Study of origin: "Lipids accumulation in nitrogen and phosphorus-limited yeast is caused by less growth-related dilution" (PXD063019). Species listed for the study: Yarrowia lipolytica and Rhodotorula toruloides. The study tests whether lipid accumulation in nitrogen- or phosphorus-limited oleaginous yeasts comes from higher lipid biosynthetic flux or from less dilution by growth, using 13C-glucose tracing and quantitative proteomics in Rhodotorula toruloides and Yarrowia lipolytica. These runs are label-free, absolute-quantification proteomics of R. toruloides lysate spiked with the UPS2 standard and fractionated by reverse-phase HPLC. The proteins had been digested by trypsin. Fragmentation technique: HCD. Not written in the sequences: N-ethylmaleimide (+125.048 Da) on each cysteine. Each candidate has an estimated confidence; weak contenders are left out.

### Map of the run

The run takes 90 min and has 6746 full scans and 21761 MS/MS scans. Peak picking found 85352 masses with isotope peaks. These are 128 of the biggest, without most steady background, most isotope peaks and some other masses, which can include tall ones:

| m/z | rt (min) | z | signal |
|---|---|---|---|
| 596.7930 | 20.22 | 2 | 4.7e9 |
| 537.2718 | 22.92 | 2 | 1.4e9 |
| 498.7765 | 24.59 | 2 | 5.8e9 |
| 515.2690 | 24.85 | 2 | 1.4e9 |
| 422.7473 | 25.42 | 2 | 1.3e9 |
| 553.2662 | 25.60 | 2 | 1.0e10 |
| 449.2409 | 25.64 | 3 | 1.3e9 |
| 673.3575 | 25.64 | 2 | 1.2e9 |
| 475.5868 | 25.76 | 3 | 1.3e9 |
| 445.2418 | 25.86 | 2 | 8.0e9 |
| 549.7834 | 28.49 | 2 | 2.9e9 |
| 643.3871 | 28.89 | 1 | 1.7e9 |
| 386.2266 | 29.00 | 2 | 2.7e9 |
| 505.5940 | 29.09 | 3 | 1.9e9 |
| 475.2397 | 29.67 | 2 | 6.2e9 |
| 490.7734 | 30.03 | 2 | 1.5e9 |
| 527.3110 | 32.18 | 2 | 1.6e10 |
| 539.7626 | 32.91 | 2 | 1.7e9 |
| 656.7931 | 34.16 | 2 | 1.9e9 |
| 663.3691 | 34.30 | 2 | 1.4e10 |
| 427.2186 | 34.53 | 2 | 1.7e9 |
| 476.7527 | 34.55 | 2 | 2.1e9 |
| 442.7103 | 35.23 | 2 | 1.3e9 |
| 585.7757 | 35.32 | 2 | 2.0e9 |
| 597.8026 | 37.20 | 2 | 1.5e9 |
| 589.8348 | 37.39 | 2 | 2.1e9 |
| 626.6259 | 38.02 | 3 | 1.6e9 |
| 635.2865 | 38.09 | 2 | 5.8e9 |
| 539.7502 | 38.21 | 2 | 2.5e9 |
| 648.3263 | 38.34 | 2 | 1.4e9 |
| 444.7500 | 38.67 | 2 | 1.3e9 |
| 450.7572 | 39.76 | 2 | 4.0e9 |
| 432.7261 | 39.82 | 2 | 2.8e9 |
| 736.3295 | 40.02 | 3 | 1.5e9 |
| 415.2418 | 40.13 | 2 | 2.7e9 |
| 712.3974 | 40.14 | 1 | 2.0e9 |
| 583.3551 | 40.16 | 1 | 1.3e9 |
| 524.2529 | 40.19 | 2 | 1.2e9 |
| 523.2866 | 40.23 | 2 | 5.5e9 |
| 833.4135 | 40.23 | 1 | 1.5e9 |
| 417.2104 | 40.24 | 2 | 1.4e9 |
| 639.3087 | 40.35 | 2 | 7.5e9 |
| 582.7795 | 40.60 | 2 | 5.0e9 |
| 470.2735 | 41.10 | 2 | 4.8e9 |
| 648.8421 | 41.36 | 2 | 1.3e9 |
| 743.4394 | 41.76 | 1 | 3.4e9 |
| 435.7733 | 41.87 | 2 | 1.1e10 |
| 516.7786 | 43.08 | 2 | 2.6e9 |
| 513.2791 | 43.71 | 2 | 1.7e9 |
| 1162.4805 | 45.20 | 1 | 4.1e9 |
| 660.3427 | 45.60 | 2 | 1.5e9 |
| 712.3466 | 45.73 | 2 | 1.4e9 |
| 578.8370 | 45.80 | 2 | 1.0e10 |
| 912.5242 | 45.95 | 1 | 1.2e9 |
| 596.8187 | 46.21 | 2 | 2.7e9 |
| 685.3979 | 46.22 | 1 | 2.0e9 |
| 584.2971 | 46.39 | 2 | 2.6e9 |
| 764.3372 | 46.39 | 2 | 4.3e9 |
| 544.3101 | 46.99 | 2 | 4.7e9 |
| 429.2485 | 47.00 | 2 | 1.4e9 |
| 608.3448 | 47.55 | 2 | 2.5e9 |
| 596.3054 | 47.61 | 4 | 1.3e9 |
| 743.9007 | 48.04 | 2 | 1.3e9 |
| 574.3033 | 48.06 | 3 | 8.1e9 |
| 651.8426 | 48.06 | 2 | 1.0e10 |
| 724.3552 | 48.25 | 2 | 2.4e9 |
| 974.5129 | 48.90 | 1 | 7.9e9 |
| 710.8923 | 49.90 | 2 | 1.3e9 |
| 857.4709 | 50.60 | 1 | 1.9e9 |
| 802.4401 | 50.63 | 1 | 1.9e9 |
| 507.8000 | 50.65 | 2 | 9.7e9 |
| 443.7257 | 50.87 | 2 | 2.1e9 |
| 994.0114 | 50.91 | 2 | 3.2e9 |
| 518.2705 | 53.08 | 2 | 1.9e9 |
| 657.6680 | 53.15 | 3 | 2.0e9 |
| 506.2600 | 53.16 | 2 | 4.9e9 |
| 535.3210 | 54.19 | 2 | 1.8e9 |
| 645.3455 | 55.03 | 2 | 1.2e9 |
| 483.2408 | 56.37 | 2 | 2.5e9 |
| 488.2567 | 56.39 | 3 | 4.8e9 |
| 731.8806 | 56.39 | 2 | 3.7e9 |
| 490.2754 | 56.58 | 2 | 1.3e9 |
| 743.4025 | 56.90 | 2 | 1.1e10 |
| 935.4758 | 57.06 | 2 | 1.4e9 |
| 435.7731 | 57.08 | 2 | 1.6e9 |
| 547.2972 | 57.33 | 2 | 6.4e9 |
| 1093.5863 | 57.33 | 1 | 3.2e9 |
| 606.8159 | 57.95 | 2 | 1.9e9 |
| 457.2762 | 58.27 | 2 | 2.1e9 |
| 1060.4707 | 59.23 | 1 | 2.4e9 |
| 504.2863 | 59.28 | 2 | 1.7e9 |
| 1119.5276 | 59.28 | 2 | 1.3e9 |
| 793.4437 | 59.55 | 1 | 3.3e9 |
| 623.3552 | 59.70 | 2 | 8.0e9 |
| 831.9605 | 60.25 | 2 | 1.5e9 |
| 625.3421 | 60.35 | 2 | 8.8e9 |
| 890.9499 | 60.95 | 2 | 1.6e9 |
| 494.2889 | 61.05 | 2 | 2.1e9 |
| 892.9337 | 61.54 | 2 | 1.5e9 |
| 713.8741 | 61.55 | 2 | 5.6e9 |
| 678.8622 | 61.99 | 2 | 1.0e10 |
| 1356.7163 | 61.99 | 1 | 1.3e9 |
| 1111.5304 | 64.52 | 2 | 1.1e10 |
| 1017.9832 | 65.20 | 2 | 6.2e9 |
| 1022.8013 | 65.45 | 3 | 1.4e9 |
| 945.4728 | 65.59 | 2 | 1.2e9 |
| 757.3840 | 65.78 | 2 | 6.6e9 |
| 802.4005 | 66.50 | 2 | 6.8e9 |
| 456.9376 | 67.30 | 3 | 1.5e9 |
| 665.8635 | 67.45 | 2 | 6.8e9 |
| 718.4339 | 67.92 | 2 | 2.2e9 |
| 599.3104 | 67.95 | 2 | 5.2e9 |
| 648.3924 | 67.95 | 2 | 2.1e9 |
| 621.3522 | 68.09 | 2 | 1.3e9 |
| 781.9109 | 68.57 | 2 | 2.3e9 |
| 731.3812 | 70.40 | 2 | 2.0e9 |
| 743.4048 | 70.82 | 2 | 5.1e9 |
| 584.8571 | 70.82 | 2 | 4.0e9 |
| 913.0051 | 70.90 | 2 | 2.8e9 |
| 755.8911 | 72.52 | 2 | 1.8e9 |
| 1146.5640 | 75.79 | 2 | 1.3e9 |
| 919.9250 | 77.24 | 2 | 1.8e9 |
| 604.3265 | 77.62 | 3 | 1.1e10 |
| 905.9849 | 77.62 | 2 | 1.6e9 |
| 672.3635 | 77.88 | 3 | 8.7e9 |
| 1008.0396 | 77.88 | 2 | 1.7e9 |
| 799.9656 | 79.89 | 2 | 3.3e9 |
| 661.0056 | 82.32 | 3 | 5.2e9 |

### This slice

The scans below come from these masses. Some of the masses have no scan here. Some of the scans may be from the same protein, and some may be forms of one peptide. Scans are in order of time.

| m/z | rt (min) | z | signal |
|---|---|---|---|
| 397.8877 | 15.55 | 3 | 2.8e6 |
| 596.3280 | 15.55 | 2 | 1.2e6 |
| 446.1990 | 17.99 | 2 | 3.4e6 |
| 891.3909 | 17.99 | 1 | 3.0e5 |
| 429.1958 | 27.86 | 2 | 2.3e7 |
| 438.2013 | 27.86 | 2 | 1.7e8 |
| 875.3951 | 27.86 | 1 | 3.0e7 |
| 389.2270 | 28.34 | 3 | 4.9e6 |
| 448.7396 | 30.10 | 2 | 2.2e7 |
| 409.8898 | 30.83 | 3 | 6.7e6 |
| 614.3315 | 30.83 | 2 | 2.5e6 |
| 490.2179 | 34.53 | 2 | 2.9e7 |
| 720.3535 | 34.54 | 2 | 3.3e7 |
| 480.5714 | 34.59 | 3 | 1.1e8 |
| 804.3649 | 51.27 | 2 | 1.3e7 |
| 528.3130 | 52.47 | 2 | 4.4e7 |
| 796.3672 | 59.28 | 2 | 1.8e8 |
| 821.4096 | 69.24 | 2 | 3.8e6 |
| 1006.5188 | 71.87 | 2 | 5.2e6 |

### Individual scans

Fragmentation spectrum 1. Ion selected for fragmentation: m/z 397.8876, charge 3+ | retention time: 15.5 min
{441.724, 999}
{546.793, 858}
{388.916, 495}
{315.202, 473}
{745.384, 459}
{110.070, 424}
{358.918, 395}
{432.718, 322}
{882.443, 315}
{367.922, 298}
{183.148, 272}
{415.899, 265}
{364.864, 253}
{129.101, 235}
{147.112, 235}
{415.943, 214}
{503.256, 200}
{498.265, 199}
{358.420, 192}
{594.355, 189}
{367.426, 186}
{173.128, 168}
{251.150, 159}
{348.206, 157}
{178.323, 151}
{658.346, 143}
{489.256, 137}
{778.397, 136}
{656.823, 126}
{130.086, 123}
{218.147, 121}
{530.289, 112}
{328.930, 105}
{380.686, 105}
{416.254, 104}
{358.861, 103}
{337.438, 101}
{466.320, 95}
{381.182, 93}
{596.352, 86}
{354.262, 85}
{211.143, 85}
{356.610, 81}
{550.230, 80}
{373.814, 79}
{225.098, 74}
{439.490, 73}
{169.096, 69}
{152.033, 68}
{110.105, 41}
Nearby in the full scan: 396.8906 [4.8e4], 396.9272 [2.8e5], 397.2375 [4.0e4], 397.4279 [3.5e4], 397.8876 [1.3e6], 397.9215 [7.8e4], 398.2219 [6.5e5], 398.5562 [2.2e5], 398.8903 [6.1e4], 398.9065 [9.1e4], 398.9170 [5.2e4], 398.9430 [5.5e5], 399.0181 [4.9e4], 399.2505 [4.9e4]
Peptide: VPLHSQNTPAK - 99%
Fragment ions:
{441.724, 999} (y8^2)
{546.793, 858} (y10^2)
{388.916, 495} (none)
{315.202, 473} (y3)
{745.384, 459} (y7)
{110.070, 424} (H immonium)
{358.918, 395} (none)
{432.718, 322} (y8-H2O^2)
{882.443, 315} (y8)
{367.922, 298} (none)
{183.148, 272} (PL-CO internal)
{415.899, 265} (none)
{364.864, 253} (y10^3)
{129.101, 235} (y1-H2O)
{147.112, 235} (y1)
{415.943, 214} (none)
{503.256, 200} (none)
{498.265, 199} (y9^2)
{358.420, 192} (none)
{594.355, 189} (none)
{367.426, 186} (none)
{173.128, 168} (none)
{251.150, 159} (LH internal)
{348.206, 157} (none)
{178.323, 151} (none)
{658.346, 143} (y6)
{489.256, 137} (y9-H2O^2)
{778.397, 136} (none)
{656.823, 126} (none)
{130.086, 123} (y1-NH3)
{218.147, 121} (y2)
{530.289, 112} (y5)
{328.930, 105} (none)
{380.686, 105} (none)
{416.254, 104} (y4)
{358.861, 103} (none)
{337.438, 101} (none)
{466.320, 95} (none)
{381.182, 93} (none)
{596.352, 86} (none)
{354.262, 85} (none)
{211.143, 85} (PL internal)
{356.610, 81} (none)
{550.230, 80} (none)
{373.814, 79} (none)
{225.098, 74} (HS internal)
{439.490, 73} (none)
{169.096, 69} (PA internal)
{152.033, 68} (none)
{110.105, 41} (none)

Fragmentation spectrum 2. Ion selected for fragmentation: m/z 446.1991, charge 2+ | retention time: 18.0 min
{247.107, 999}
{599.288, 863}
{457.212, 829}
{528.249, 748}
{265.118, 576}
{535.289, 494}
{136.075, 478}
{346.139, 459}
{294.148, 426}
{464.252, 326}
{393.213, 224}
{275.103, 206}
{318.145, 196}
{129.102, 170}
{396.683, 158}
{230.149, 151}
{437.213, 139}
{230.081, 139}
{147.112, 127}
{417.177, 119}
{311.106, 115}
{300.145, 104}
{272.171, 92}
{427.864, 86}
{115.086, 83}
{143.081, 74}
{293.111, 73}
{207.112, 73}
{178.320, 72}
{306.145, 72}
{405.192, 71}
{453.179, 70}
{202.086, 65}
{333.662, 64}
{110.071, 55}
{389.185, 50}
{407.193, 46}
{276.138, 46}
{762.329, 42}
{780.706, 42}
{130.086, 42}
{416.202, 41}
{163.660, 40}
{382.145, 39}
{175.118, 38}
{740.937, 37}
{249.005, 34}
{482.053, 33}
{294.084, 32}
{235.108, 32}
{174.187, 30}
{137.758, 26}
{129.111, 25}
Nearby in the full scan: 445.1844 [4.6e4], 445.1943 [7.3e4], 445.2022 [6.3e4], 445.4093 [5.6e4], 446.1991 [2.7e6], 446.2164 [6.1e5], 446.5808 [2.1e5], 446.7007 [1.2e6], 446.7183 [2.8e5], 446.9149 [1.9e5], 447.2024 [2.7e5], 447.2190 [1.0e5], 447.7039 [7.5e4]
Peptide: EYAAYM[+15.9949]K - 99%
Fragment ions:
{247.107, 999} (none)
{599.288, 863} (y5)
{457.212, 829} (y3)
{528.249, 748} (y4)
{265.118, 576} (a2)
{535.289, 494} (y5-CH4SO)
{136.075, 478} (Y immonium)
{346.139, 459} (b3-H2O)
{294.148, 426} (y2)
{464.252, 326} (y4-CH4SO)
{393.213, 224} (y3-CH4SO)
{275.103, 206} (b2-H2O)
{318.145, 196} (none)
{129.102, 170} (y1-H2O)
{396.683, 158} (none)
{230.149, 151} (y2-CH4SO)
{437.213, 139} (none)
{230.081, 139} (none)
{147.112, 127} (y1)
{417.177, 119} (b4-H2O)
{311.106, 115} (YM[+15.9949] internal)
{300.145, 104} (y5^2)
{272.171, 92} (none)
{427.864, 86} (none)
{115.086, 83} (AA-CO internal)
{143.081, 74} (AA internal)
{293.111, 73} (b2)
{207.112, 73} (YA-CO internal)
{178.320, 72} (none)
{306.145, 72} (YAA internal)
{405.192, 71} (none)
{453.179, 70} (AAYM[+15.9949] internal)
{202.086, 65} (none)
{333.662, 64} (none)
{110.071, 55} (none)
{389.185, 50} (none)
{407.193, 46} (none)
{276.138, 46} (y2-H2O)
{762.329, 42} (none)
{780.706, 42} (none)
{130.086, 42} (y1-NH3)
{416.202, 41} (none)
{163.660, 40} (none)
{382.145, 39} (AYM[+15.9949] internal)
{175.118, 38} (none)
{740.937, 37} (none)
{249.005, 34} (none)
{482.053, 33} (none)
{294.084, 32} (none)
{235.108, 32} (YA internal)
{174.187, 30} (none)
{137.758, 26} (none)
{129.111, 25} (none)

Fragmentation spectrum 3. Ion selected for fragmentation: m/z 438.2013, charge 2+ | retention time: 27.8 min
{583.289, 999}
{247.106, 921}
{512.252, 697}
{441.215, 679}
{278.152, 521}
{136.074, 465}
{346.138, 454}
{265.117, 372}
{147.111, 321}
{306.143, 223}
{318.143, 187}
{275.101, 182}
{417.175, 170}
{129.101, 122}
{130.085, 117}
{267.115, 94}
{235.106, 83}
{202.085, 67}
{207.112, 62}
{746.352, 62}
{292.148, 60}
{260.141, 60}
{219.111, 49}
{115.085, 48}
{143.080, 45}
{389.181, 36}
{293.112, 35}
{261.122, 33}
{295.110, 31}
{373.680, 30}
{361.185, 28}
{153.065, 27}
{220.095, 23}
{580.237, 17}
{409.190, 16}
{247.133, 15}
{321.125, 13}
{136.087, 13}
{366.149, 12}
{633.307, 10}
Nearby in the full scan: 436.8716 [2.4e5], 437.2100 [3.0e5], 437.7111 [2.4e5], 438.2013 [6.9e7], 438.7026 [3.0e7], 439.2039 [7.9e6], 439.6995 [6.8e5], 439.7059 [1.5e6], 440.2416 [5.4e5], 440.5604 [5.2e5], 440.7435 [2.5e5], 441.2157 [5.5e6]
Against scan 2, this peptide measures about 16.00 Da lighter. The peaks in common include scan 2's b2 and y1. Shifted by that mass, divided by the ion's charge: that scan's y2 to 278.15, y3 to 441.22, y4 to 512.25, y5 to 583.29, y5^2 to 292.15.
Peptide: EYAAYMK - 99%
Fragment ions:
{583.289, 999} (y5)
{247.106, 921} (none)
{512.252, 697} (y4)
{441.215, 679} (y3)
{278.152, 521} (y2)
{136.074, 465} (Y immonium)
{346.138, 454} (b3-H2O)
{265.117, 372} (a2)
{147.111, 321} (y1)
{306.143, 223} (YAA internal)
{318.143, 187} (none)
{275.101, 182} (b2-H2O)
{417.175, 170} (b4-H2O)
{129.101, 122} (y1-H2O)
{130.085, 117} (y1-NH3)
{267.115, 94} (YM-CO internal)
{235.106, 83} (YA internal)
{202.085, 67} (none)
{207.112, 62} (YA-CO internal)
{746.352, 62} (y6)
{292.148, 60} (y5^2)
{260.141, 60} (y2-H2O)
{219.111, 49} (none)
{115.085, 48} (AA-CO internal)
{143.080, 45} (AA internal)
{389.181, 36} (none)
{293.112, 35} (b2)
{261.122, 33} (y2-NH3)
{295.110, 31} (YM internal)
{373.680, 30} (y6^2)
{361.185, 28} (none)
{153.065, 27} (none)
{220.095, 23} (none)
{580.237, 17} (b5-H2O)
{409.190, 16} (none)
{247.133, 15} (none)
{321.125, 13} (none)
{136.087, 13} (none)
{366.149, 12} (AYM internal)
{633.307, 10} (none)

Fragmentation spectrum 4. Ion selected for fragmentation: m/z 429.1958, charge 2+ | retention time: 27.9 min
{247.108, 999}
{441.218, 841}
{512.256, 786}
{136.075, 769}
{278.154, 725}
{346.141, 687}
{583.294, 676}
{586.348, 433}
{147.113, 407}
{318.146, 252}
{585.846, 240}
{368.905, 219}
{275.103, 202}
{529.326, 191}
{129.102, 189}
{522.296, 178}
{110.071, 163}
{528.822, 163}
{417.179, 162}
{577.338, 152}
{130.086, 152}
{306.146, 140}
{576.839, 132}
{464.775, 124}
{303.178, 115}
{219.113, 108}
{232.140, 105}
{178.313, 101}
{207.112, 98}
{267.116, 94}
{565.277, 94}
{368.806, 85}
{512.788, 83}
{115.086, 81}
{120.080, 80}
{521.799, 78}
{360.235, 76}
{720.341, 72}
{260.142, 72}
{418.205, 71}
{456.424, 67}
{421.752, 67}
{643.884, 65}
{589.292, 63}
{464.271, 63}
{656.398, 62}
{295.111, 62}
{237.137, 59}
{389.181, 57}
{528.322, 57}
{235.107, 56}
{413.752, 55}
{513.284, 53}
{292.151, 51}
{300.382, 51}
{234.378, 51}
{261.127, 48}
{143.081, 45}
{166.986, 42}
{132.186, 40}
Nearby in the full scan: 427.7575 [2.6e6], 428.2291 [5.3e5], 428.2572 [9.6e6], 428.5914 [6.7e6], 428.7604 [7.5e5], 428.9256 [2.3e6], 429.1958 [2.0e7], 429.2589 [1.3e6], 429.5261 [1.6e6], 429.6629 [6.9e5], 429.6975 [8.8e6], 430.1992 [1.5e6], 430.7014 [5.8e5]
Compared with scan 3, this peptide measures about 18.01 Da lighter. Recurring here: scan 3's y1, y2, y3, y4, y5 and y5^2. Moved by the same mass: scan 3's b2 to 275.10.
Peptide: [-18.0106]-EYAAYMK - 75%
Fragment ions:
{247.108, 999} (a2)
{441.218, 841} (y3)
{512.256, 786} (y4)
{136.075, 769} (Y immonium)
{278.154, 725} (y2)
{346.141, 687} (b3)
{583.294, 676} (y5)
{586.348, 433} (none)
{147.113, 407} (y1)
{318.146, 252} (a3)
{585.846, 240} (none)
{368.905, 219} (none)
{275.103, 202} (b2)
{529.326, 191} (none)
{129.102, 189} (y1-H2O)
{522.296, 178} (none)
{110.071, 163} (none)
{528.822, 163} (none)
{417.179, 162} (b4)
{577.338, 152} (none)
{130.086, 152} (y1-NH3)
{306.146, 140} (YAA internal)
{576.839, 132} (none)
{464.775, 124} (none)
{303.178, 115} (none)
{219.113, 108} (none)
{232.140, 105} (none)
{178.313, 101} (none)
{207.112, 98} (YA-CO internal)
{267.116, 94} (YM-CO internal)
{565.277, 94} (none)
{368.806, 85} (none)
{512.788, 83} (none)
{115.086, 81} (AA-CO internal)
{120.080, 80} (none)
{521.799, 78} (none)
{360.235, 76} (none)
{720.341, 72} (none)
{260.142, 72} (y2-H2O)
{418.205, 71} (none)
{456.424, 67} (none)
{421.752, 67} (none)
{643.884, 65} (none)
{589.292, 63} (none)
{464.271, 63} (none)
{656.398, 62} (none)
{295.111, 62} (YM internal)
{237.137, 59} (none)
{389.181, 57} (a4)
{528.322, 57} (none)
{235.107, 56} (YA internal)
{413.752, 55} (none)
{513.284, 53} (none)
{292.151, 51} (y5^2)
{300.382, 51} (none)
{234.378, 51} (none)
{261.127, 48} (y2-NH3)
{143.081, 45} (AA internal)
{166.986, 42} (none)
{132.186, 40} (none)

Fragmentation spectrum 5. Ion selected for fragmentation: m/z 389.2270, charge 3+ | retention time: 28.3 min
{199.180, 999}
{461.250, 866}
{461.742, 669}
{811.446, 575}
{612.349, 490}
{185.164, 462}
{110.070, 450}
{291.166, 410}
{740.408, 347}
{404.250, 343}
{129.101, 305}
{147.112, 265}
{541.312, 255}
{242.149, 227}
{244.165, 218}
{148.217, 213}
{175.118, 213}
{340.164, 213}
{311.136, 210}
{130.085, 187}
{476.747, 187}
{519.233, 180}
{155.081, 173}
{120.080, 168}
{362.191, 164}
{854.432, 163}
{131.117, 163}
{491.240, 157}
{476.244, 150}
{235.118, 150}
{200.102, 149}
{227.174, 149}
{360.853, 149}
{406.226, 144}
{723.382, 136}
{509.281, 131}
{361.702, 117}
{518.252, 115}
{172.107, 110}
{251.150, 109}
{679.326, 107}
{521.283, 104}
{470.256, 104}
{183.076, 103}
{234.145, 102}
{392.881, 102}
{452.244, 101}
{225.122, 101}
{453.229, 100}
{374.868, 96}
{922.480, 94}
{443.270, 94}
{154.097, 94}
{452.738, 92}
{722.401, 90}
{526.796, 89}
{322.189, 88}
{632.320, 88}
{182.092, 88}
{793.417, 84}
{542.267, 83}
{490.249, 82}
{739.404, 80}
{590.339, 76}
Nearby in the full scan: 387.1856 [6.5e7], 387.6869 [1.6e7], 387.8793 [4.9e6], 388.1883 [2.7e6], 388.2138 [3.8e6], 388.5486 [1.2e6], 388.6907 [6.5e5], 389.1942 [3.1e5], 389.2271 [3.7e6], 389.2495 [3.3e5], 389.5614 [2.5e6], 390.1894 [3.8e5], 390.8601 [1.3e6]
Peptide: LLQAQAHIGSK - 99%
Fragment ions:
{199.180, 999} (a2)
{461.250, 866} (y9-H2O^2)
{461.742, 669} (y9-NH3^2)
{811.446, 575} (y8)
{612.349, 490} (y6)
{185.164, 462} (none)
{110.070, 450} (H immonium)
{291.166, 410} (y3)
{740.408, 347} (y7)
{404.250, 343} (y4)
{129.101, 305} (y1-H2O)
{147.112, 265} (y1)
{541.312, 255} (y5)
{242.149, 227} (LQ internal)
{244.165, 218} (none)
{148.217, 213} (none)
{175.118, 213} (none)
{340.164, 213} (none)
{311.136, 210} (none)
{130.085, 187} (y1-NH3)
{476.747, 187} (none)
{519.233, 180} (none)
{155.081, 173} (none)
{120.080, 168} (none)
{362.191, 164} (y7-NH3^2)
{854.432, 163} (none)
{131.117, 163} (none)
{491.240, 157} (none)
{476.244, 150} (none)
{235.118, 150} (none)
{200.102, 149} (QA internal)
{227.174, 149} (b2)
{360.853, 149} (none)
{406.226, 144} (y8^2)
{723.382, 136} (y7-NH3)
{509.281, 131} (none)
{361.702, 117} (y7-H2O^2)
{518.252, 115} (none)
{172.107, 110} (QA-CO internal)
{251.150, 109} (HI internal)
{679.326, 107} (none)
{521.283, 104} (none)
{470.256, 104} (y9^2)
{183.076, 103} (none)
{234.145, 102} (y2)
{392.881, 102} (none)
{452.244, 101} (none)
{225.122, 101} (none)
{453.229, 100} (none)
{374.868, 96} (none)
{922.480, 94} (y9-NH3)
{443.270, 94} (none)
{154.097, 94} (none)
{452.738, 92} (none)
{722.401, 90} (y7-H2O)
{526.796, 89} (y10^2)
{322.189, 88} (AHI internal)
{632.320, 88} (none)
{182.092, 88} (none)
{793.417, 84} (none)
{542.267, 83} (none)
{490.249, 82} (none)
{739.404, 80} (none)
{590.339, 76} (none)

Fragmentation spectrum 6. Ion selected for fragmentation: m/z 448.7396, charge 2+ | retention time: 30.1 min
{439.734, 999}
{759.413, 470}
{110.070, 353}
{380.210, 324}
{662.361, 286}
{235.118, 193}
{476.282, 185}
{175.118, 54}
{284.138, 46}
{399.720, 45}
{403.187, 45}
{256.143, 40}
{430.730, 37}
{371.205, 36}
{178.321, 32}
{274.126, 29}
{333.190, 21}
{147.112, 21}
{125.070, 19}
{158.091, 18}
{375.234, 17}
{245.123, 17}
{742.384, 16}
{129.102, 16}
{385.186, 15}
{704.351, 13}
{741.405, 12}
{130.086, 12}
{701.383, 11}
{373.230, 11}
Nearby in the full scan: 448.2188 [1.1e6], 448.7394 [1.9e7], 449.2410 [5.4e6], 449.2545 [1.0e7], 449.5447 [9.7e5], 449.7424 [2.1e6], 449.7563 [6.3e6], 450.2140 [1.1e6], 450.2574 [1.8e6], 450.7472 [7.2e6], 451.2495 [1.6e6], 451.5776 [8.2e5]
Peptide: HPWTLSR - 99%
Fragment ions:
{439.734, 999} (precursor-H2O^2)
{759.413, 470} (y6)
{110.070, 353} (H immonium)
{380.210, 324} (y6^2)
{662.361, 286} (y5)
{235.118, 193} (b2)
{476.282, 185} (y4)
{175.118, 54} (y1)
{284.138, 46} (PW internal)
{399.720, 45} (none)
{403.187, 45} (b3-H2O)
{256.143, 40} (PW-CO internal)
{430.730, 37} (none)
{371.205, 36} (y6-H2O^2)
{178.321, 32} (none)
{274.126, 29} (none)
{333.190, 21} (none)
{147.112, 21} (none)
{125.070, 19} (none)
{158.091, 18} (y1-NH3)
{375.234, 17} (y3)
{245.123, 17} (y2-NH3)
{742.384, 16} (y6-NH3)
{129.102, 16} (none)
{385.186, 15} (PWT internal)
{704.351, 13} (b6-H2O)
{741.405, 12} (y6-H2O)
{130.086, 12} (none)
{701.383, 11} (none)
{373.230, 11} (none)

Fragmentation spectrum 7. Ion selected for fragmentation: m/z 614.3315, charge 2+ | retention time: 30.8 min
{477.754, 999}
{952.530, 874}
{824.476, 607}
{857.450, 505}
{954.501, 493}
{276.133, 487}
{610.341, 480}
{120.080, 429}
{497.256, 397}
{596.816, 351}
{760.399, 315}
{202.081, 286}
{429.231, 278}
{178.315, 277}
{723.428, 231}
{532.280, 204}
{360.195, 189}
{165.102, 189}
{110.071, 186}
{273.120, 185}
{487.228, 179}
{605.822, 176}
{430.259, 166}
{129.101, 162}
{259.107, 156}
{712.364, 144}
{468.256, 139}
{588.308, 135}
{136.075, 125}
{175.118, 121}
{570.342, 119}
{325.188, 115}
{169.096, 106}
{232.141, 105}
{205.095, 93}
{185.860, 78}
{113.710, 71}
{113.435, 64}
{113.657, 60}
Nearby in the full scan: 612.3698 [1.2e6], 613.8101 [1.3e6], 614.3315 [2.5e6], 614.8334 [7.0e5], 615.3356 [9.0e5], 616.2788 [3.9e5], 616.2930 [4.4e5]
Peptide: FQQTILHQGR - 99%
Fragment ions:
{477.754, 999} (none)
{952.530, 874} (y8)
{824.476, 607} (y7)
{857.450, 505} (none)
{954.501, 493} (none)
{276.133, 487} (b2)
{610.341, 480} (y5)
{120.080, 429} (F immonium)
{497.256, 397} (y4)
{596.816, 351} (none)
{760.399, 315} (none)
{202.081, 286} (none)
{429.231, 278} (none)
{178.315, 277} (none)
{723.428, 231} (y6)
{532.280, 204} (y9-NH3^2)
{360.195, 189} (y3)
{165.102, 189} (none)
{110.071, 186} (H immonium)
{273.120, 185} (none)
{487.228, 179} (b4-H2O)
{605.822, 176} (precursor-NH3^2)
{430.259, 166} (none)
{129.101, 162} (none)
{259.107, 156} (b2-NH3)
{712.364, 144} (none)
{468.256, 139} (y8-NH3^2)
{588.308, 135} (none)
{136.075, 125} (none)
{175.118, 121} (y1)
{570.342, 119} (none)
{325.188, 115} (none)
{169.096, 106} (none)
{232.141, 105} (y2)
{205.095, 93} (none)
{185.860, 78} (none)
{113.710, 71} (none)
{113.435, 64} (none)
{113.657, 60} (none)

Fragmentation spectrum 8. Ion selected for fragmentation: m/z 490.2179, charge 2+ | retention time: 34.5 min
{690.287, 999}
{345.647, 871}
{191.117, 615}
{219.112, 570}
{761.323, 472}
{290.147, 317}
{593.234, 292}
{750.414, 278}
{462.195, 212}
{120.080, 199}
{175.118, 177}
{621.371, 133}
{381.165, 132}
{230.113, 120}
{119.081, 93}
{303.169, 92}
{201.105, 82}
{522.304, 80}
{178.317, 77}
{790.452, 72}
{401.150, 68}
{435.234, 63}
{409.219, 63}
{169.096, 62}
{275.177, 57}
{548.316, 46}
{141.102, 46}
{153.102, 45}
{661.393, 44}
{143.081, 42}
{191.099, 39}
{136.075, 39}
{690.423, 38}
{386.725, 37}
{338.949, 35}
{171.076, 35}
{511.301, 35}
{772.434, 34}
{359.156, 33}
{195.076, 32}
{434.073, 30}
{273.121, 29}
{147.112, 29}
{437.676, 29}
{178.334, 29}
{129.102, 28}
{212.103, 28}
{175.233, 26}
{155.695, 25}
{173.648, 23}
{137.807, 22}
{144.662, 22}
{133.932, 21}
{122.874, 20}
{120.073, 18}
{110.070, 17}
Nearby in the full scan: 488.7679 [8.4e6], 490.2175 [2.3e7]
Peptide: AFAPMGDDR - 99%
Fragment ions:
{690.287, 999} (b7)
{345.647, 871} (y6^2)
{191.117, 615} (a2)
{219.112, 570} (b2)
{761.323, 472} (y7)
{290.147, 317} (b3)
{593.234, 292} (y5)
{750.414, 278} (none)
{462.195, 212} (y4)
{120.080, 199} (F immonium)
{175.118, 177} (y1)
{621.371, 133} (none)
{381.165, 132} (y7^2)
{230.113, 120} (none)
{119.081, 93} (none)
{303.169, 92} (none)
{201.105, 82} (none)
{522.304, 80} (none)
{178.317, 77} (none)
{790.452, 72} (none)
{401.150, 68} (PMGD internal)
{435.234, 63} (none)
{409.219, 63} (none)
{169.096, 62} (AP internal)
{275.177, 57} (none)
{548.316, 46} (none)
{141.102, 46} (AP-CO internal)
{153.102, 45} (none)
{661.393, 44} (none)
{143.081, 42} (none)
{191.099, 39} (none)
{136.075, 39} (none)
{690.423, 38} (none)
{386.725, 37} (none)
{338.949, 35} (none)
{171.076, 35} (none)
{511.301, 35} (none)
{772.434, 34} (none)
{359.156, 33} (none)
{195.076, 32} (none)
{434.073, 30} (none)
{273.121, 29} (y2-NH3)
{147.112, 29} (none)
{437.676, 29} (none)
{178.334, 29} (none)
{129.102, 28} (none)
{212.103, 28} (none)
{175.233, 26} (none)
{155.695, 25} (none)
{173.648, 23} (none)
{137.807, 22} (none)
{144.662, 22} (none)
{133.932, 21} (none)
{122.874, 20} (none)
{120.073, 18} (none)
{110.070, 17} (none)

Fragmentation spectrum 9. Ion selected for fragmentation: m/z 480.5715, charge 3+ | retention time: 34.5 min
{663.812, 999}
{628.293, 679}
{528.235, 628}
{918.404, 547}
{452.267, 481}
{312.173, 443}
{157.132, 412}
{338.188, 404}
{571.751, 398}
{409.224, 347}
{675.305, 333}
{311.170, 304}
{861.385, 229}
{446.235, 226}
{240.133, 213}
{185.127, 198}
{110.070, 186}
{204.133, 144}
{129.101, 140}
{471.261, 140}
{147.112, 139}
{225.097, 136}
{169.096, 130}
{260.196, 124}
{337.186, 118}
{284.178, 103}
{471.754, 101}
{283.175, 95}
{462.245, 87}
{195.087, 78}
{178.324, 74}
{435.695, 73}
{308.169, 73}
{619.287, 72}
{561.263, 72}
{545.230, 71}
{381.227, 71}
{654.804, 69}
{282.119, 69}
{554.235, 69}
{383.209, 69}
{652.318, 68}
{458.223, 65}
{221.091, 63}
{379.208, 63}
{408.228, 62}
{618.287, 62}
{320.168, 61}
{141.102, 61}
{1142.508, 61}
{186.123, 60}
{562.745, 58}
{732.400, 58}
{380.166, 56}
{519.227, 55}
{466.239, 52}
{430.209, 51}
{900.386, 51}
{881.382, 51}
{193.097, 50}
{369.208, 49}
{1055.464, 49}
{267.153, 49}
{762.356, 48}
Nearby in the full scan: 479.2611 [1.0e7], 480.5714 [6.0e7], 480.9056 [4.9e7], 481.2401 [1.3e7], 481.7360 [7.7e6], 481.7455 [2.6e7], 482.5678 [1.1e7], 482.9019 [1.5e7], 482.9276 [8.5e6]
Peptide: LAISHGWGGDGGQGK - 99%
Fragment ions:
{663.812, 999} (y14^2)
{628.293, 679} (y13^2)
{528.235, 628} (y11^2)
{918.404, 547} (y10)
{452.267, 481} (none)
{312.173, 443} (none)
{157.132, 412} (a2)
{338.188, 404} (none)
{571.751, 398} (y12^2)
{409.224, 347} (none)
{675.305, 333} (y8)
{311.170, 304} (none)
{861.385, 229} (y9)
{446.235, 226} (y5)
{240.133, 213} (none)
{185.127, 198} (b2)
{110.070, 186} (H immonium)
{204.133, 144} (y2)
{129.101, 140} (y1-H2O)
{471.261, 140} (none)
{147.112, 139} (y1)
{225.097, 136} (SH internal)
{169.096, 130} (none)
{260.196, 124} (none)
{337.186, 118} (none)
{284.178, 103} (none)
{471.754, 101} (none)
{283.175, 95} (none)
{462.245, 87} (none)
{195.087, 78} (HG internal)
{178.324, 74} (none)
{435.695, 73} (none)
{308.169, 73} (none)
{619.287, 72} (y13-H2O^2)
{561.263, 72} (y6)
{545.230, 71} (none)
{381.227, 71} (none)
{654.804, 69} (y14-H2O^2)
{282.119, 69} (SHG internal)
{554.235, 69} (none)
{383.209, 69} (b7^2)
{652.318, 68} (none)
{458.223, 65} (none)
{221.091, 63} (none)
{379.208, 63} (none)
{408.228, 62} (none)
{618.287, 62} (y7)
{320.168, 61} (none)
{141.102, 61} (none)
{1142.508, 61} (none)
{186.123, 60} (y2-H2O)
{562.745, 58} (y12-H2O^2)
{732.400, 58} (none)
{380.166, 56} (none)
{519.227, 55} (y11-H2O^2)
{466.239, 52} (none)
{430.209, 51} (none)
{900.386, 51} (y10-H2O)
{881.382, 51} (none)
{193.097, 50} (none)
{369.208, 49} (none)
{1055.464, 49} (y11)
{267.153, 49} (none)
{762.356, 48} (none)

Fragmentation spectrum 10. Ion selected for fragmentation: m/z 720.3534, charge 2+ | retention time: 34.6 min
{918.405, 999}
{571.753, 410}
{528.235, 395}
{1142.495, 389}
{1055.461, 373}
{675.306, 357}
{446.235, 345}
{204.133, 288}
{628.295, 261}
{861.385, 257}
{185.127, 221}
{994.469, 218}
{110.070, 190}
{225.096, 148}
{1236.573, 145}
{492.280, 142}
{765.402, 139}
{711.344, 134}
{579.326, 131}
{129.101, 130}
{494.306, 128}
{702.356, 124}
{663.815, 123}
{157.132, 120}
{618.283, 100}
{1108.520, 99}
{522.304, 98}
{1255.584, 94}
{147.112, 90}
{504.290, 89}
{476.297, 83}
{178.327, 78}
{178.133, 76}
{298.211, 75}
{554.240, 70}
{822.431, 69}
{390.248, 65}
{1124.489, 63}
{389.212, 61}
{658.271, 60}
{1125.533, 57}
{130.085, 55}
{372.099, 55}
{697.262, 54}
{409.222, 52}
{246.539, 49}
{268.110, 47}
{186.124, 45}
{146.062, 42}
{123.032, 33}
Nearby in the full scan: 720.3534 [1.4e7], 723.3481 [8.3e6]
The same neutral mass as scan 9, in a different charge state and at about the same time. Recurring here: that scan's y8, y9, y10, y11, y11^2, y12^2, y13^2 and y14^2.
Peptide: LAISHGWGGDGGQGK - 99%
Fragment ions:
{918.405, 999} (y10)
{571.753, 410} (y12^2)
{528.235, 395} (y11^2)
{1142.495, 389} (y12)
{1055.461, 373} (y11)
{675.306, 357} (y8)
{446.235, 345} (y5)
{204.133, 288} (y2)
{628.295, 261} (y13^2)
{861.385, 257} (y9)
{185.127, 221} (b2)
{994.469, 218} (b10)
{110.070, 190} (H immonium)
{225.096, 148} (SH internal)
{1236.573, 145} (b13)
{492.280, 142} (none)
{765.402, 139} (b7)
{711.344, 134} (precursor-H2O^2)
{579.326, 131} (b6)
{129.101, 130} (y1-H2O)
{494.306, 128} (a5)
{702.356, 124} (none)
{663.815, 123} (y14^2)
{157.132, 120} (a2)
{618.283, 100} (y7)
{1108.520, 99} (b12)
{522.304, 98} (b5)
{1255.584, 94} (y13)
{147.112, 90} (y1)
{504.290, 89} (b5-H2O)
{476.297, 83} (none)
{178.327, 78} (none)
{178.133, 76} (none)
{298.211, 75} (b3)
{554.240, 70} (none)
{822.431, 69} (b8)
{390.248, 65} (none)
{1124.489, 63} (y12-H2O)
{389.212, 61} (y4)
{658.271, 60} (y8-NH3)
{1125.533, 57} (none)
{130.085, 55} (y1-NH3)
{372.099, 55} (none)
{697.262, 54} (none)
{409.222, 52} (AISH internal)
{246.539, 49} (none)
{268.110, 47} (none)
{186.124, 45} (y2-H2O)
{146.062, 42} (none)
{123.032, 33} (none)

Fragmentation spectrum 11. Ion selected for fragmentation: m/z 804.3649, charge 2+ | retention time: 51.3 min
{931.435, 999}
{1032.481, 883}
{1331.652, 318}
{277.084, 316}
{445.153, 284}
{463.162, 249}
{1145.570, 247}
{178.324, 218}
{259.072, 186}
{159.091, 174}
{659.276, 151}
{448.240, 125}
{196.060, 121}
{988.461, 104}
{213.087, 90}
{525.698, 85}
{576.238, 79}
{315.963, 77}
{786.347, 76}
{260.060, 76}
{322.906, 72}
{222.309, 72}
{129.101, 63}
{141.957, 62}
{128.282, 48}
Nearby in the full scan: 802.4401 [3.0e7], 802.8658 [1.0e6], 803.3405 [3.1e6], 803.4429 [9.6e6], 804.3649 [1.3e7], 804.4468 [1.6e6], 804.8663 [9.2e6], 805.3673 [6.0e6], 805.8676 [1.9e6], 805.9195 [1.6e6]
Peptide: EM[+15.9949]WITPADEASVDK - 90%
Fragment ions:
{931.435, 999} (y9)
{1032.481, 883} (y10)
{1331.652, 318} (y12)
{277.084, 316} (b2)
{445.153, 284} (b3-H2O)
{463.162, 249} (b3)
{1145.570, 247} (y11)
{178.324, 218} (none)
{259.072, 186} (b2-H2O)
{159.091, 174} (W immonium)
{659.276, 151} (b5-H2O)
{448.240, 125} (y4)
{196.060, 121} (none)
{988.461, 104} (none)
{213.087, 90} (b2-CH4SO)
{525.698, 85} (none)
{576.238, 79} (b4)
{315.963, 77} (none)
{786.347, 76} (none)
{260.060, 76} (none)
{322.906, 72} (none)
{222.309, 72} (none)
{129.101, 63} (y1-H2O)
{141.957, 62} (none)
{128.282, 48} (none)

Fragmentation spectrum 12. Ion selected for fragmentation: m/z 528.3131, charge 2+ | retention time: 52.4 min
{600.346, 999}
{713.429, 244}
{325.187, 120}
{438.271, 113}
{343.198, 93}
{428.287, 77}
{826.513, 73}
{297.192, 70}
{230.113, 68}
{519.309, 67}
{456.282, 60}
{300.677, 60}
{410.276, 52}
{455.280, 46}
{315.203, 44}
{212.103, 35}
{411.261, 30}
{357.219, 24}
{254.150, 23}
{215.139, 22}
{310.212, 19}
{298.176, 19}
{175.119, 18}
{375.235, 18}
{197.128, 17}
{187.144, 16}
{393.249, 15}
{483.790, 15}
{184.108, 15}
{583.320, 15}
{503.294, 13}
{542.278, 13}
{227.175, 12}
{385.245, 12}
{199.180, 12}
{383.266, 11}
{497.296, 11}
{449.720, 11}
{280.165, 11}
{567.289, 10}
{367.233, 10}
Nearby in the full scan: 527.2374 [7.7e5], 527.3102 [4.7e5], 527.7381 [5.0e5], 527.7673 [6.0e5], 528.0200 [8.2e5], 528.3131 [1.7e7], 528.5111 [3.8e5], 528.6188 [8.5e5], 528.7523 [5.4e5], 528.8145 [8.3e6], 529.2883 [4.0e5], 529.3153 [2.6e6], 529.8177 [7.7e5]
Peptide: AGTLLPQSLR - 99%
Fragment ions:
{600.346, 999} (y5)
{713.429, 244} (y6)
{325.187, 120} (b4-H2O)
{438.271, 113} (b5-H2O)
{343.198, 93} (b4)
{428.287, 77} (a5)
{826.513, 73} (y7)
{297.192, 70} (none)
{230.113, 68} (b3)
{519.309, 67} (precursor-H2O^2)
{456.282, 60} (b5)
{300.677, 60} (y5^2)
{410.276, 52} (none)
{455.280, 46} (y8-H2O^2)
{315.203, 44} (a4)
{212.103, 35} (b3-H2O)
{411.261, 30} (none)
{357.219, 24} (y6^2)
{254.150, 23} (none)
{215.139, 22} (TL internal)
{310.212, 19} (none)
{298.176, 19} (none)
{175.119, 18} (y1)
{375.235, 18} (y3)
{197.128, 17} (TL-H2O internal)
{187.144, 16} (TL-CO internal)
{393.249, 15} (none)
{483.790, 15} (y9-H2O^2)
{184.108, 15} (none)
{583.320, 15} (y5-NH3)
{503.294, 13} (y4)
{542.278, 13} (none)
{227.175, 12} (LL internal)
{385.245, 12} (GTLL internal)
{199.180, 12} (LL-CO internal)
{383.266, 11} (none)
{497.296, 11} (none)
{449.720, 11} (none)
{280.165, 11} (none)
{567.289, 10} (none)
{367.233, 10} (none)

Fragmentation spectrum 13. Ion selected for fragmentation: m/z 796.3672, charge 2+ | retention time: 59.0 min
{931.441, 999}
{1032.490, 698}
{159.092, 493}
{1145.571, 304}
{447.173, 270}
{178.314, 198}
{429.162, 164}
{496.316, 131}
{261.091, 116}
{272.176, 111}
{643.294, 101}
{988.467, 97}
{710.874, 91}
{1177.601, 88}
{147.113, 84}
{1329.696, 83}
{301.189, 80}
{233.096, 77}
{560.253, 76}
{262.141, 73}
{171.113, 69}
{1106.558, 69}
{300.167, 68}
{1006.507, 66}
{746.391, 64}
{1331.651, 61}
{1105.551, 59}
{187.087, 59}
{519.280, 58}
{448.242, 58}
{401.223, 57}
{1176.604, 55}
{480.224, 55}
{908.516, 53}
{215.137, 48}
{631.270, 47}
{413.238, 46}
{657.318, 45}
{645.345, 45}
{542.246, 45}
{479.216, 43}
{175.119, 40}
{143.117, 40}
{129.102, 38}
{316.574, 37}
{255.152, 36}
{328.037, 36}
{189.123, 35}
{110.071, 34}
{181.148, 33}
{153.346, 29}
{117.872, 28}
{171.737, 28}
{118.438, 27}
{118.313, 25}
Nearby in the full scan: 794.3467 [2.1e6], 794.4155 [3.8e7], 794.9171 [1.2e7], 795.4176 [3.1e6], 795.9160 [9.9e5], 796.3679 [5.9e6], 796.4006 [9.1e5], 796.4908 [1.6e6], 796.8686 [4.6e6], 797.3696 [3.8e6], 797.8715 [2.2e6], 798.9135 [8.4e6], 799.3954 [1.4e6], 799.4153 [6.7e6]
Relative to scan 11, the neutral mass is about 16.00 Da lighter. Shared peaks include that scan's y4, y9, y10, y11 and y12. Shifted by that mass: scan 11's b2 to 261.09, b3 to 447.17, b4 to 560.25.
Peptide: EMWITPADEASVDK - 99%
Fragment ions:
{931.441, 999} (y9)
{1032.490, 698} (y10)
{159.092, 493} (W immonium)
{1145.571, 304} (y11)
{447.173, 270} (b3)
{178.314, 198} (none)
{429.162, 164} (b3-H2O)
{496.316, 131} (none)
{261.091, 116} (b2)
{272.176, 111} (none)
{643.294, 101} (b5-H2O)
{988.467, 97} (none)
{710.874, 91} (none)
{1177.601, 88} (none)
{147.113, 84} (y1)
{1329.696, 83} (none)
{301.189, 80} (none)
{233.096, 77} (a2)
{560.253, 76} (b4)
{262.141, 73} (y2)
{171.113, 69} (none)
{1106.558, 69} (none)
{300.167, 68} (none)
{1006.507, 66} (none)
{746.391, 64} (none)
{1331.651, 61} (y12)
{1105.551, 59} (none)
{187.087, 59} (none)
{519.280, 58} (y5)
{448.242, 58} (y4)
{401.223, 57} (none)
{1176.604, 55} (none)
{480.224, 55} (none)
{908.516, 53} (none)
{215.137, 48} (none)
{631.270, 47} (none)
{413.238, 46} (none)
{657.318, 45} (y12-H2O^2)
{645.345, 45} (none)
{542.246, 45} (b4-H2O)
{479.216, 43} (none)
{175.119, 40} (none)
{143.117, 40} (none)
{129.102, 38} (y1-H2O)
{316.574, 37} (none)
{255.152, 36} (none)
{328.037, 36} (none)
{189.123, 35} (none)
{110.071, 34} (none)
{181.148, 33} (none)
{153.346, 29} (none)
{117.872, 28} (none)
{171.737, 28} (none)
{118.438, 27} (none)
{118.313, 25} (none)

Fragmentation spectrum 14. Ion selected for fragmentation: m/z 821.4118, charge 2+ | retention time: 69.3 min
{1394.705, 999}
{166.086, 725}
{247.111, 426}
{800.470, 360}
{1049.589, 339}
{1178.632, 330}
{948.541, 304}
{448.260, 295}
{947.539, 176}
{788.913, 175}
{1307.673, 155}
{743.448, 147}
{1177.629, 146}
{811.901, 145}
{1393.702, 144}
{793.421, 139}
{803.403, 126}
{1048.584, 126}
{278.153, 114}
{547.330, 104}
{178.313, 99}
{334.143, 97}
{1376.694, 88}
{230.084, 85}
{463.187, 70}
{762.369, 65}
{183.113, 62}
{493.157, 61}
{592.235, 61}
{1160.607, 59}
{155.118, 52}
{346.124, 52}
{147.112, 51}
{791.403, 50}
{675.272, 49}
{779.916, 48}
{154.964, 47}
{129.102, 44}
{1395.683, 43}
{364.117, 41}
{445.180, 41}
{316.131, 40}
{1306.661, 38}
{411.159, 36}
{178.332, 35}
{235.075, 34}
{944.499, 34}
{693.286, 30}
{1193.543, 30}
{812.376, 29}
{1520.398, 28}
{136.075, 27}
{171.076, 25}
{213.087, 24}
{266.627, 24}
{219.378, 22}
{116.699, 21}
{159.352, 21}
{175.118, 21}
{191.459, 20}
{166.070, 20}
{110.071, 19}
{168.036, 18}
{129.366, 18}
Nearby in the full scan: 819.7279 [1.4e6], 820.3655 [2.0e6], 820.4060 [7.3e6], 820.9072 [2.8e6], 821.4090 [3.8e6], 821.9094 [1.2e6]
Peptide: VM[+15.9949]SEETFGPVVGIMK via the M+2 peak - 99%
Fragment ions:
{1394.705, 999} (y13 iso1)
{166.086, 725} (none)
{247.111, 426} (b2)
{800.470, 360} (y8)
{1049.589, 339} (y10 iso1)
{1178.632, 330} (y11 iso1)
{948.541, 304} (y9 iso1)
{448.260, 295} (y4)
{947.539, 176} (y9)
{788.913, 175} (none)
{1307.673, 155} (y12 iso1)
{743.448, 147} (y7)
{1177.629, 146} (y11)
{811.901, 145} (precursor-NH3^2)
{1393.702, 144} (y13)
{793.421, 139} (none)
{803.403, 126} (none)
{1048.584, 126} (y10)
{278.153, 114} (y2)
{547.330, 104} (y5)
{178.313, 99} (none)
{334.143, 97} (b3)
{1376.694, 88} (none)
{230.084, 85} (none)
{463.187, 70} (b4)
{762.369, 65} (none)
{183.113, 62} (b2-CH4SO)
{493.157, 61} (M[+15.9949]SEE internal)
{592.235, 61} (none)
{1160.607, 59} (y11-NH3)
{155.118, 52} (none)
{346.124, 52} (SEE internal)
{147.112, 51} (y1)
{791.403, 50} (none)
{675.272, 49} (none)
{779.916, 48} (none)
{154.964, 47} (none)
{129.102, 44} (y1-H2O)
{1395.683, 43} (none)
{364.117, 41} (M[+15.9949]SE internal)
{445.180, 41} (b4-H2O)
{316.131, 40} (b3-H2O)
{1306.661, 38} (y12)
{411.159, 36} (none)
{178.332, 35} (none)
{235.075, 34} (none)
{944.499, 34} (none)
{693.286, 30} (none)
{1193.543, 30} (none)
{812.376, 29} (none)
{1520.398, 28} (none)
{136.075, 27} (none)
{171.076, 25} (none)
{213.087, 24} (none)
{266.627, 24} (none)
{219.378, 22} (none)
{116.699, 21} (none)
{159.352, 21} (none)
{175.118, 21} (none)
{191.459, 20} (none)
{166.070, 20} (none)
{110.071, 19} (none)
{168.036, 18} (none)
{129.366, 18} (none)

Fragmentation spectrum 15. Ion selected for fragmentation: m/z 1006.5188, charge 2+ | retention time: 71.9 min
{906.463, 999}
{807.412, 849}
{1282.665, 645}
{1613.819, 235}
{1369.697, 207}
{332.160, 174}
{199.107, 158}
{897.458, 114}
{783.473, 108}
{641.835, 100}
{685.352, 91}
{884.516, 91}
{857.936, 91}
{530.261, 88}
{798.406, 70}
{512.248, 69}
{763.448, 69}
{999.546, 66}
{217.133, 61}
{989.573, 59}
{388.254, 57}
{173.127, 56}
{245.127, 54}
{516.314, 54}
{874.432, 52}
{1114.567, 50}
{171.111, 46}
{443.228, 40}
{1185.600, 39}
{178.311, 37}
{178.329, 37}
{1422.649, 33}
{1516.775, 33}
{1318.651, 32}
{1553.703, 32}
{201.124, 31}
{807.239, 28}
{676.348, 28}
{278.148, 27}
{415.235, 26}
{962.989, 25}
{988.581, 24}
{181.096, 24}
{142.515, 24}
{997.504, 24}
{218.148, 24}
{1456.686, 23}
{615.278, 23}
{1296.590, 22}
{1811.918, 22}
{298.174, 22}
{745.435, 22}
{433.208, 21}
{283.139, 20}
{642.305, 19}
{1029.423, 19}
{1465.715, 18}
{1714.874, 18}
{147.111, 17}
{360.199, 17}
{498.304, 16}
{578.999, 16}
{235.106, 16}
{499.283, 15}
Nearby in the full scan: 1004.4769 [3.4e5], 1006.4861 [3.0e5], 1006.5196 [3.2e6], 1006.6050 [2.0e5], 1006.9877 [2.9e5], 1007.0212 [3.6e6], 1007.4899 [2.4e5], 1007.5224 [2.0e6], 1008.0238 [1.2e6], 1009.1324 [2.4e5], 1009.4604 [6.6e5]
Peptide: SIPTPFSPADDTPAVQGLAK - 99%
Fragment ions:
{906.463, 999} (y18^2)
{807.412, 849} (y16^2)
{1282.665, 645} (y13)
{1613.819, 235} (y16)
{1369.697, 207} (y14)
{332.160, 174} (PFS internal)
{199.107, 158} (PT internal)
{897.458, 114} (y18-H2O^2)
{783.473, 108} (y8)
{641.835, 100} (y13^2)
{685.352, 91} (y14^2)
{884.516, 91} (y9)
{857.936, 91} (y17^2)
{530.261, 88} (PTPFS internal)
{798.406, 70} (y16-H2O^2)
{512.248, 69} (none)
{763.448, 69} (none)
{999.546, 66} (y10)
{217.133, 61} (PF-CO internal)
{989.573, 59} (none)
{388.254, 57} (y4)
{173.127, 56} (a2)
{245.127, 54} (PF internal)
{516.314, 54} (y5)
{874.432, 52} (none)
{1114.567, 50} (y11)
{171.111, 46} (AV internal)
{443.228, 40} (PTPF internal)
{1185.600, 39} (none)
{178.311, 37} (none)
{178.329, 37} (none)
{1422.649, 33} (none)
{1516.775, 33} (y15)
{1318.651, 32} (none)
{1553.703, 32} (none)
{201.124, 31} (b2)
{807.239, 28} (none)
{676.348, 28} (y14-H2O^2)
{278.148, 27} (none)
{415.235, 26} (none)
{962.989, 25} (none)
{988.581, 24} (none)
{181.096, 24} (PT-H2O internal)
{142.515, 24} (none)
{997.504, 24} (none)
{218.148, 24} (y2)
{1456.686, 23} (none)
{615.278, 23} (PFSPAD internal)
{1296.590, 22} (none)
{1811.918, 22} (y18)
{298.174, 22} (b3)
{745.435, 22} (none)
{433.208, 21} (TPFS internal)
{283.139, 20} (none)
{642.305, 19} (none)
{1029.423, 19} (none)
{1465.715, 18} (none)
{1714.874, 18} (y17)
{147.111, 17} (y1)
{360.199, 17} (none)
{498.304, 16} (none)
{578.999, 16} (none)
{235.106, 16} (FS internal)
{499.283, 15} (y5-NH3)

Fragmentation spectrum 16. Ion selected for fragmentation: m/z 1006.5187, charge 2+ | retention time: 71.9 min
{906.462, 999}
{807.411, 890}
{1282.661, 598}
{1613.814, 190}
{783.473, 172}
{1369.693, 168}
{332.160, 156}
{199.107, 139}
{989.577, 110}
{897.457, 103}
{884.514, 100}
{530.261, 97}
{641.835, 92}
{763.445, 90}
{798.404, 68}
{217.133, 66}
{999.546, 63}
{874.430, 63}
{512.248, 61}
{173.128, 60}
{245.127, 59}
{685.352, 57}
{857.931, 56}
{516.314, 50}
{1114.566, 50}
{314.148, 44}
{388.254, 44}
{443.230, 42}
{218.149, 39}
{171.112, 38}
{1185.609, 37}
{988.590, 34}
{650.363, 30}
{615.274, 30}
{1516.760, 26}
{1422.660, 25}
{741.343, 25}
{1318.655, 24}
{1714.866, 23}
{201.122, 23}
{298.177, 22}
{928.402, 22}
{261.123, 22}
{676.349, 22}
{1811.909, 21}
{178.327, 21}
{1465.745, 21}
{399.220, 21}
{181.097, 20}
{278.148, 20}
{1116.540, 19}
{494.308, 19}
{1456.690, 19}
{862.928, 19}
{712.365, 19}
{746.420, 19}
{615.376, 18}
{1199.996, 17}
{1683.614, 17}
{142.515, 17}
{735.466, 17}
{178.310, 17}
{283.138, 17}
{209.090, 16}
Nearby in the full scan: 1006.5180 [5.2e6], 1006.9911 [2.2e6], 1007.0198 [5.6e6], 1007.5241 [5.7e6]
Same precursor as scan 15 and at about the same time. Shared peaks include scan 15's y14^2, y15, y16, y16^2, y17, y17^2, y18 and y18^2.
Peptide: SIPTPFSPADDTPAVQGLAK - 99%
Fragment ions:
{906.462, 999} (y18^2)
{807.411, 890} (y16^2)
{1282.661, 598} (y13)
{1613.814, 190} (y16)
{783.473, 172} (y8)
{1369.693, 168} (y14)
{332.160, 156} (PFS internal)
{199.107, 139} (PT internal)
{989.577, 110} (none)
{897.457, 103} (y18-H2O^2)
{884.514, 100} (y9)
{530.261, 97} (PTPFS internal)
{641.835, 92} (y13^2)
{763.445, 90} (none)
{798.404, 68} (y16-H2O^2)
{217.133, 66} (PF-CO internal)
{999.546, 63} (y10)
{874.430, 63} (none)
{512.248, 61} (none)
{173.128, 60} (a2)
{245.127, 59} (PF internal)
{685.352, 57} (y14^2)
{857.931, 56} (y17^2)
{516.314, 50} (y5)
{1114.566, 50} (y11)
{314.148, 44} (PFS-H2O internal)
{388.254, 44} (y4)
{443.230, 42} (PTPF internal)
{218.149, 39} (y2)
{171.112, 38} (AV internal)
{1185.609, 37} (y12)
{988.590, 34} (none)
{650.363, 30} (none)
{615.274, 30} (PFSPAD internal)
{1516.760, 26} (y15)
{1422.660, 25} (none)
{741.343, 25} (none)
{1318.655, 24} (none)
{1714.866, 23} (y17)
{201.122, 23} (b2)
{298.177, 22} (b3)
{928.402, 22} (none)
{261.123, 22} (none)
{676.349, 22} (y14-H2O^2)
{1811.909, 21} (y18)
{178.327, 21} (none)
{1465.745, 21} (none)
{399.220, 21} (b4)
{181.097, 20} (PT-H2O internal)
{278.148, 20} (none)
{1116.540, 19} (none)
{494.308, 19} (none)
{1456.690, 19} (none)
{862.928, 19} (none)
{712.365, 19} (b7-H2O)
{746.420, 19} (none)
{615.376, 18} (y6)
{1199.996, 17} (none)
{1683.614, 17} (none)
{142.515, 17} (none)
{735.466, 17} (none)
{178.310, 17} (none)
{283.138, 17} (none)
{209.090, 16} (none)

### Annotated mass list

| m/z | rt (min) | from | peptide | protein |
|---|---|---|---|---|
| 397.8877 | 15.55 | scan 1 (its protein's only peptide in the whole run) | VPLHSQNTPAK | FGENESH: predicted gene_7.355 protein (A0A0K3CEG2) (rests on one peptide) |
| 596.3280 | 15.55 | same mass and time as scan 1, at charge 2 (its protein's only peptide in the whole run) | VPLHSQNTPAK | FGENESH: predicted gene_7.355 protein (A0A0K3CEG2) (rests on one peptide) |
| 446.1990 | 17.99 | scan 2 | EYAAYM[+15.9949]K | Proteophosphoglycan ppg4 (A0A0K3CK00) |
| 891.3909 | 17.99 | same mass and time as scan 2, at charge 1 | EYAAYM[+15.9949]K | Proteophosphoglycan ppg4 (A0A0K3CK00) |
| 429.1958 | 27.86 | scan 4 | [-18.0106]-EYAAYMK (uncertain) | Proteophosphoglycan ppg4 (A0A0K3CK00), if the peptide is right |
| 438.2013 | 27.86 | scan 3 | EYAAYMK | Proteophosphoglycan ppg4 (A0A0K3CK00) |
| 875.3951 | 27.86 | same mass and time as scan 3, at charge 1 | EYAAYMK | Proteophosphoglycan ppg4 (A0A0K3CK00) |
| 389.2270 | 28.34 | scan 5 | LLQAQAHIGSK | Small ribosomal subunit protein uS2 (A0A061AVR2) |
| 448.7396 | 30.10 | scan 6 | HPWTLSR | BY PROTMAP: gi|472584788|gb|EMS22363.1| UDP-glucose:glycoprotein glucosyltransferase [Rhodosporidium toruloides NP11] gi|647401077|emb|CDR47046.1| RHTO0S13e05138g1_1 [Rhodosporidium toruloides] (A0A0K3CW64) |
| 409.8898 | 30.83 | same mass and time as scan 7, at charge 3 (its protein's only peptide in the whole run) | FQQTILHQGR | FAD binding domain-domain containing protein (A0A2T0ACS2) (rests on one peptide) |
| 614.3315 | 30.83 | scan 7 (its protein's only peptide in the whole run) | FQQTILHQGR | FAD binding domain-domain containing protein (A0A2T0ACS2) (rests on one peptide) |
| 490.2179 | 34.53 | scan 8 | AFAPMGDDR | BY PROTMAP: gi|472584788|gb|EMS22363.1| UDP-glucose:glycoprotein glucosyltransferase [Rhodosporidium toruloides NP11] gi|647401077|emb|CDR47046.1| RHTO0S13e05138g1_1 [Rhodosporidium toruloides] (A0A0K3CW64) |
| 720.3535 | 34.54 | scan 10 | LAISHGWGGDGGQGK | BY PROTMAP: gi|342320602|gb|EGU12541.1| Proteophosphoglycan 5 [Rhodotorula glutinis ATCC 204091] (A0A0K3C6S8) |
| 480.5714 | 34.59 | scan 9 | LAISHGWGGDGGQGK | BY PROTMAP: gi|342320602|gb|EGU12541.1| Proteophosphoglycan 5 [Rhodotorula glutinis ATCC 204091] (A0A0K3C6S8) |
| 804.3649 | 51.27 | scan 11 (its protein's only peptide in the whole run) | EM[+15.9949]WITPADEASVDK | Regulator of volume decrease after cellular swelling-domain containing protein (A0A0K3CQX0) (rests on one peptide) |
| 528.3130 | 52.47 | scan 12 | AGTLLPQSLR | BY PROTMAP: gi|472584788|gb|EMS22363.1| UDP-glucose:glycoprotein glucosyltransferase [Rhodosporidium toruloides NP11] gi|647401077|emb|CDR47046.1| RHTO0S13e05138g1_1 [Rhodosporidium toruloides] (A0A0K3CW64) |
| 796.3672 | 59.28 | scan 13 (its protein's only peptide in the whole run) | EMWITPADEASVDK | Regulator of volume decrease after cellular swelling-domain containing protein (A0A0K3CQX0) (rests on one peptide) |
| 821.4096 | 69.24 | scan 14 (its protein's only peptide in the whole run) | VM[+15.9949]SEETFGPVVGIMK via the M+2 peak | Succinate semialdehyde dehydrogenase (A0A2T0A4G9) (rests on one peptide) |
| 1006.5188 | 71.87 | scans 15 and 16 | SIPTPFSPADDTPAVQGLAK | BY PROTMAP: gi|342320602|gb|EGU12541.1| Proteophosphoglycan 5 [Rhodotorula glutinis ATCC 204091] (A0A0K3C6S8) |

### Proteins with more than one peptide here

- Scans 6, 8 and 12: 3 peptides of BY PROTMAP: gi|472584788|gb|EMS22363.1| UDP-glucose:glycoprotein glucosyltransferase [Rhodosporidium toruloides NP11] gi|647401077|emb|CDR47046.1| RHTO0S13e05138g1_1 [Rhodosporidium toruloides] (FGENESH: predicted gene_18.98, A0A0K3CW64). These scans cover residues 73-82, 871-877 and 1488-1496 of its 1693 residues.
- Scans 9, 10, 15 and 16: 2 peptides of BY PROTMAP: gi|342320602|gb|EGU12541.1| Proteophosphoglycan 5 [Rhodotorula glutinis ATCC 204091] (FGENESH: predicted gene_1.31, A0A0K3C6S8). These scans cover residues 1469-1488 and 1809-1823 of its 2006 residues.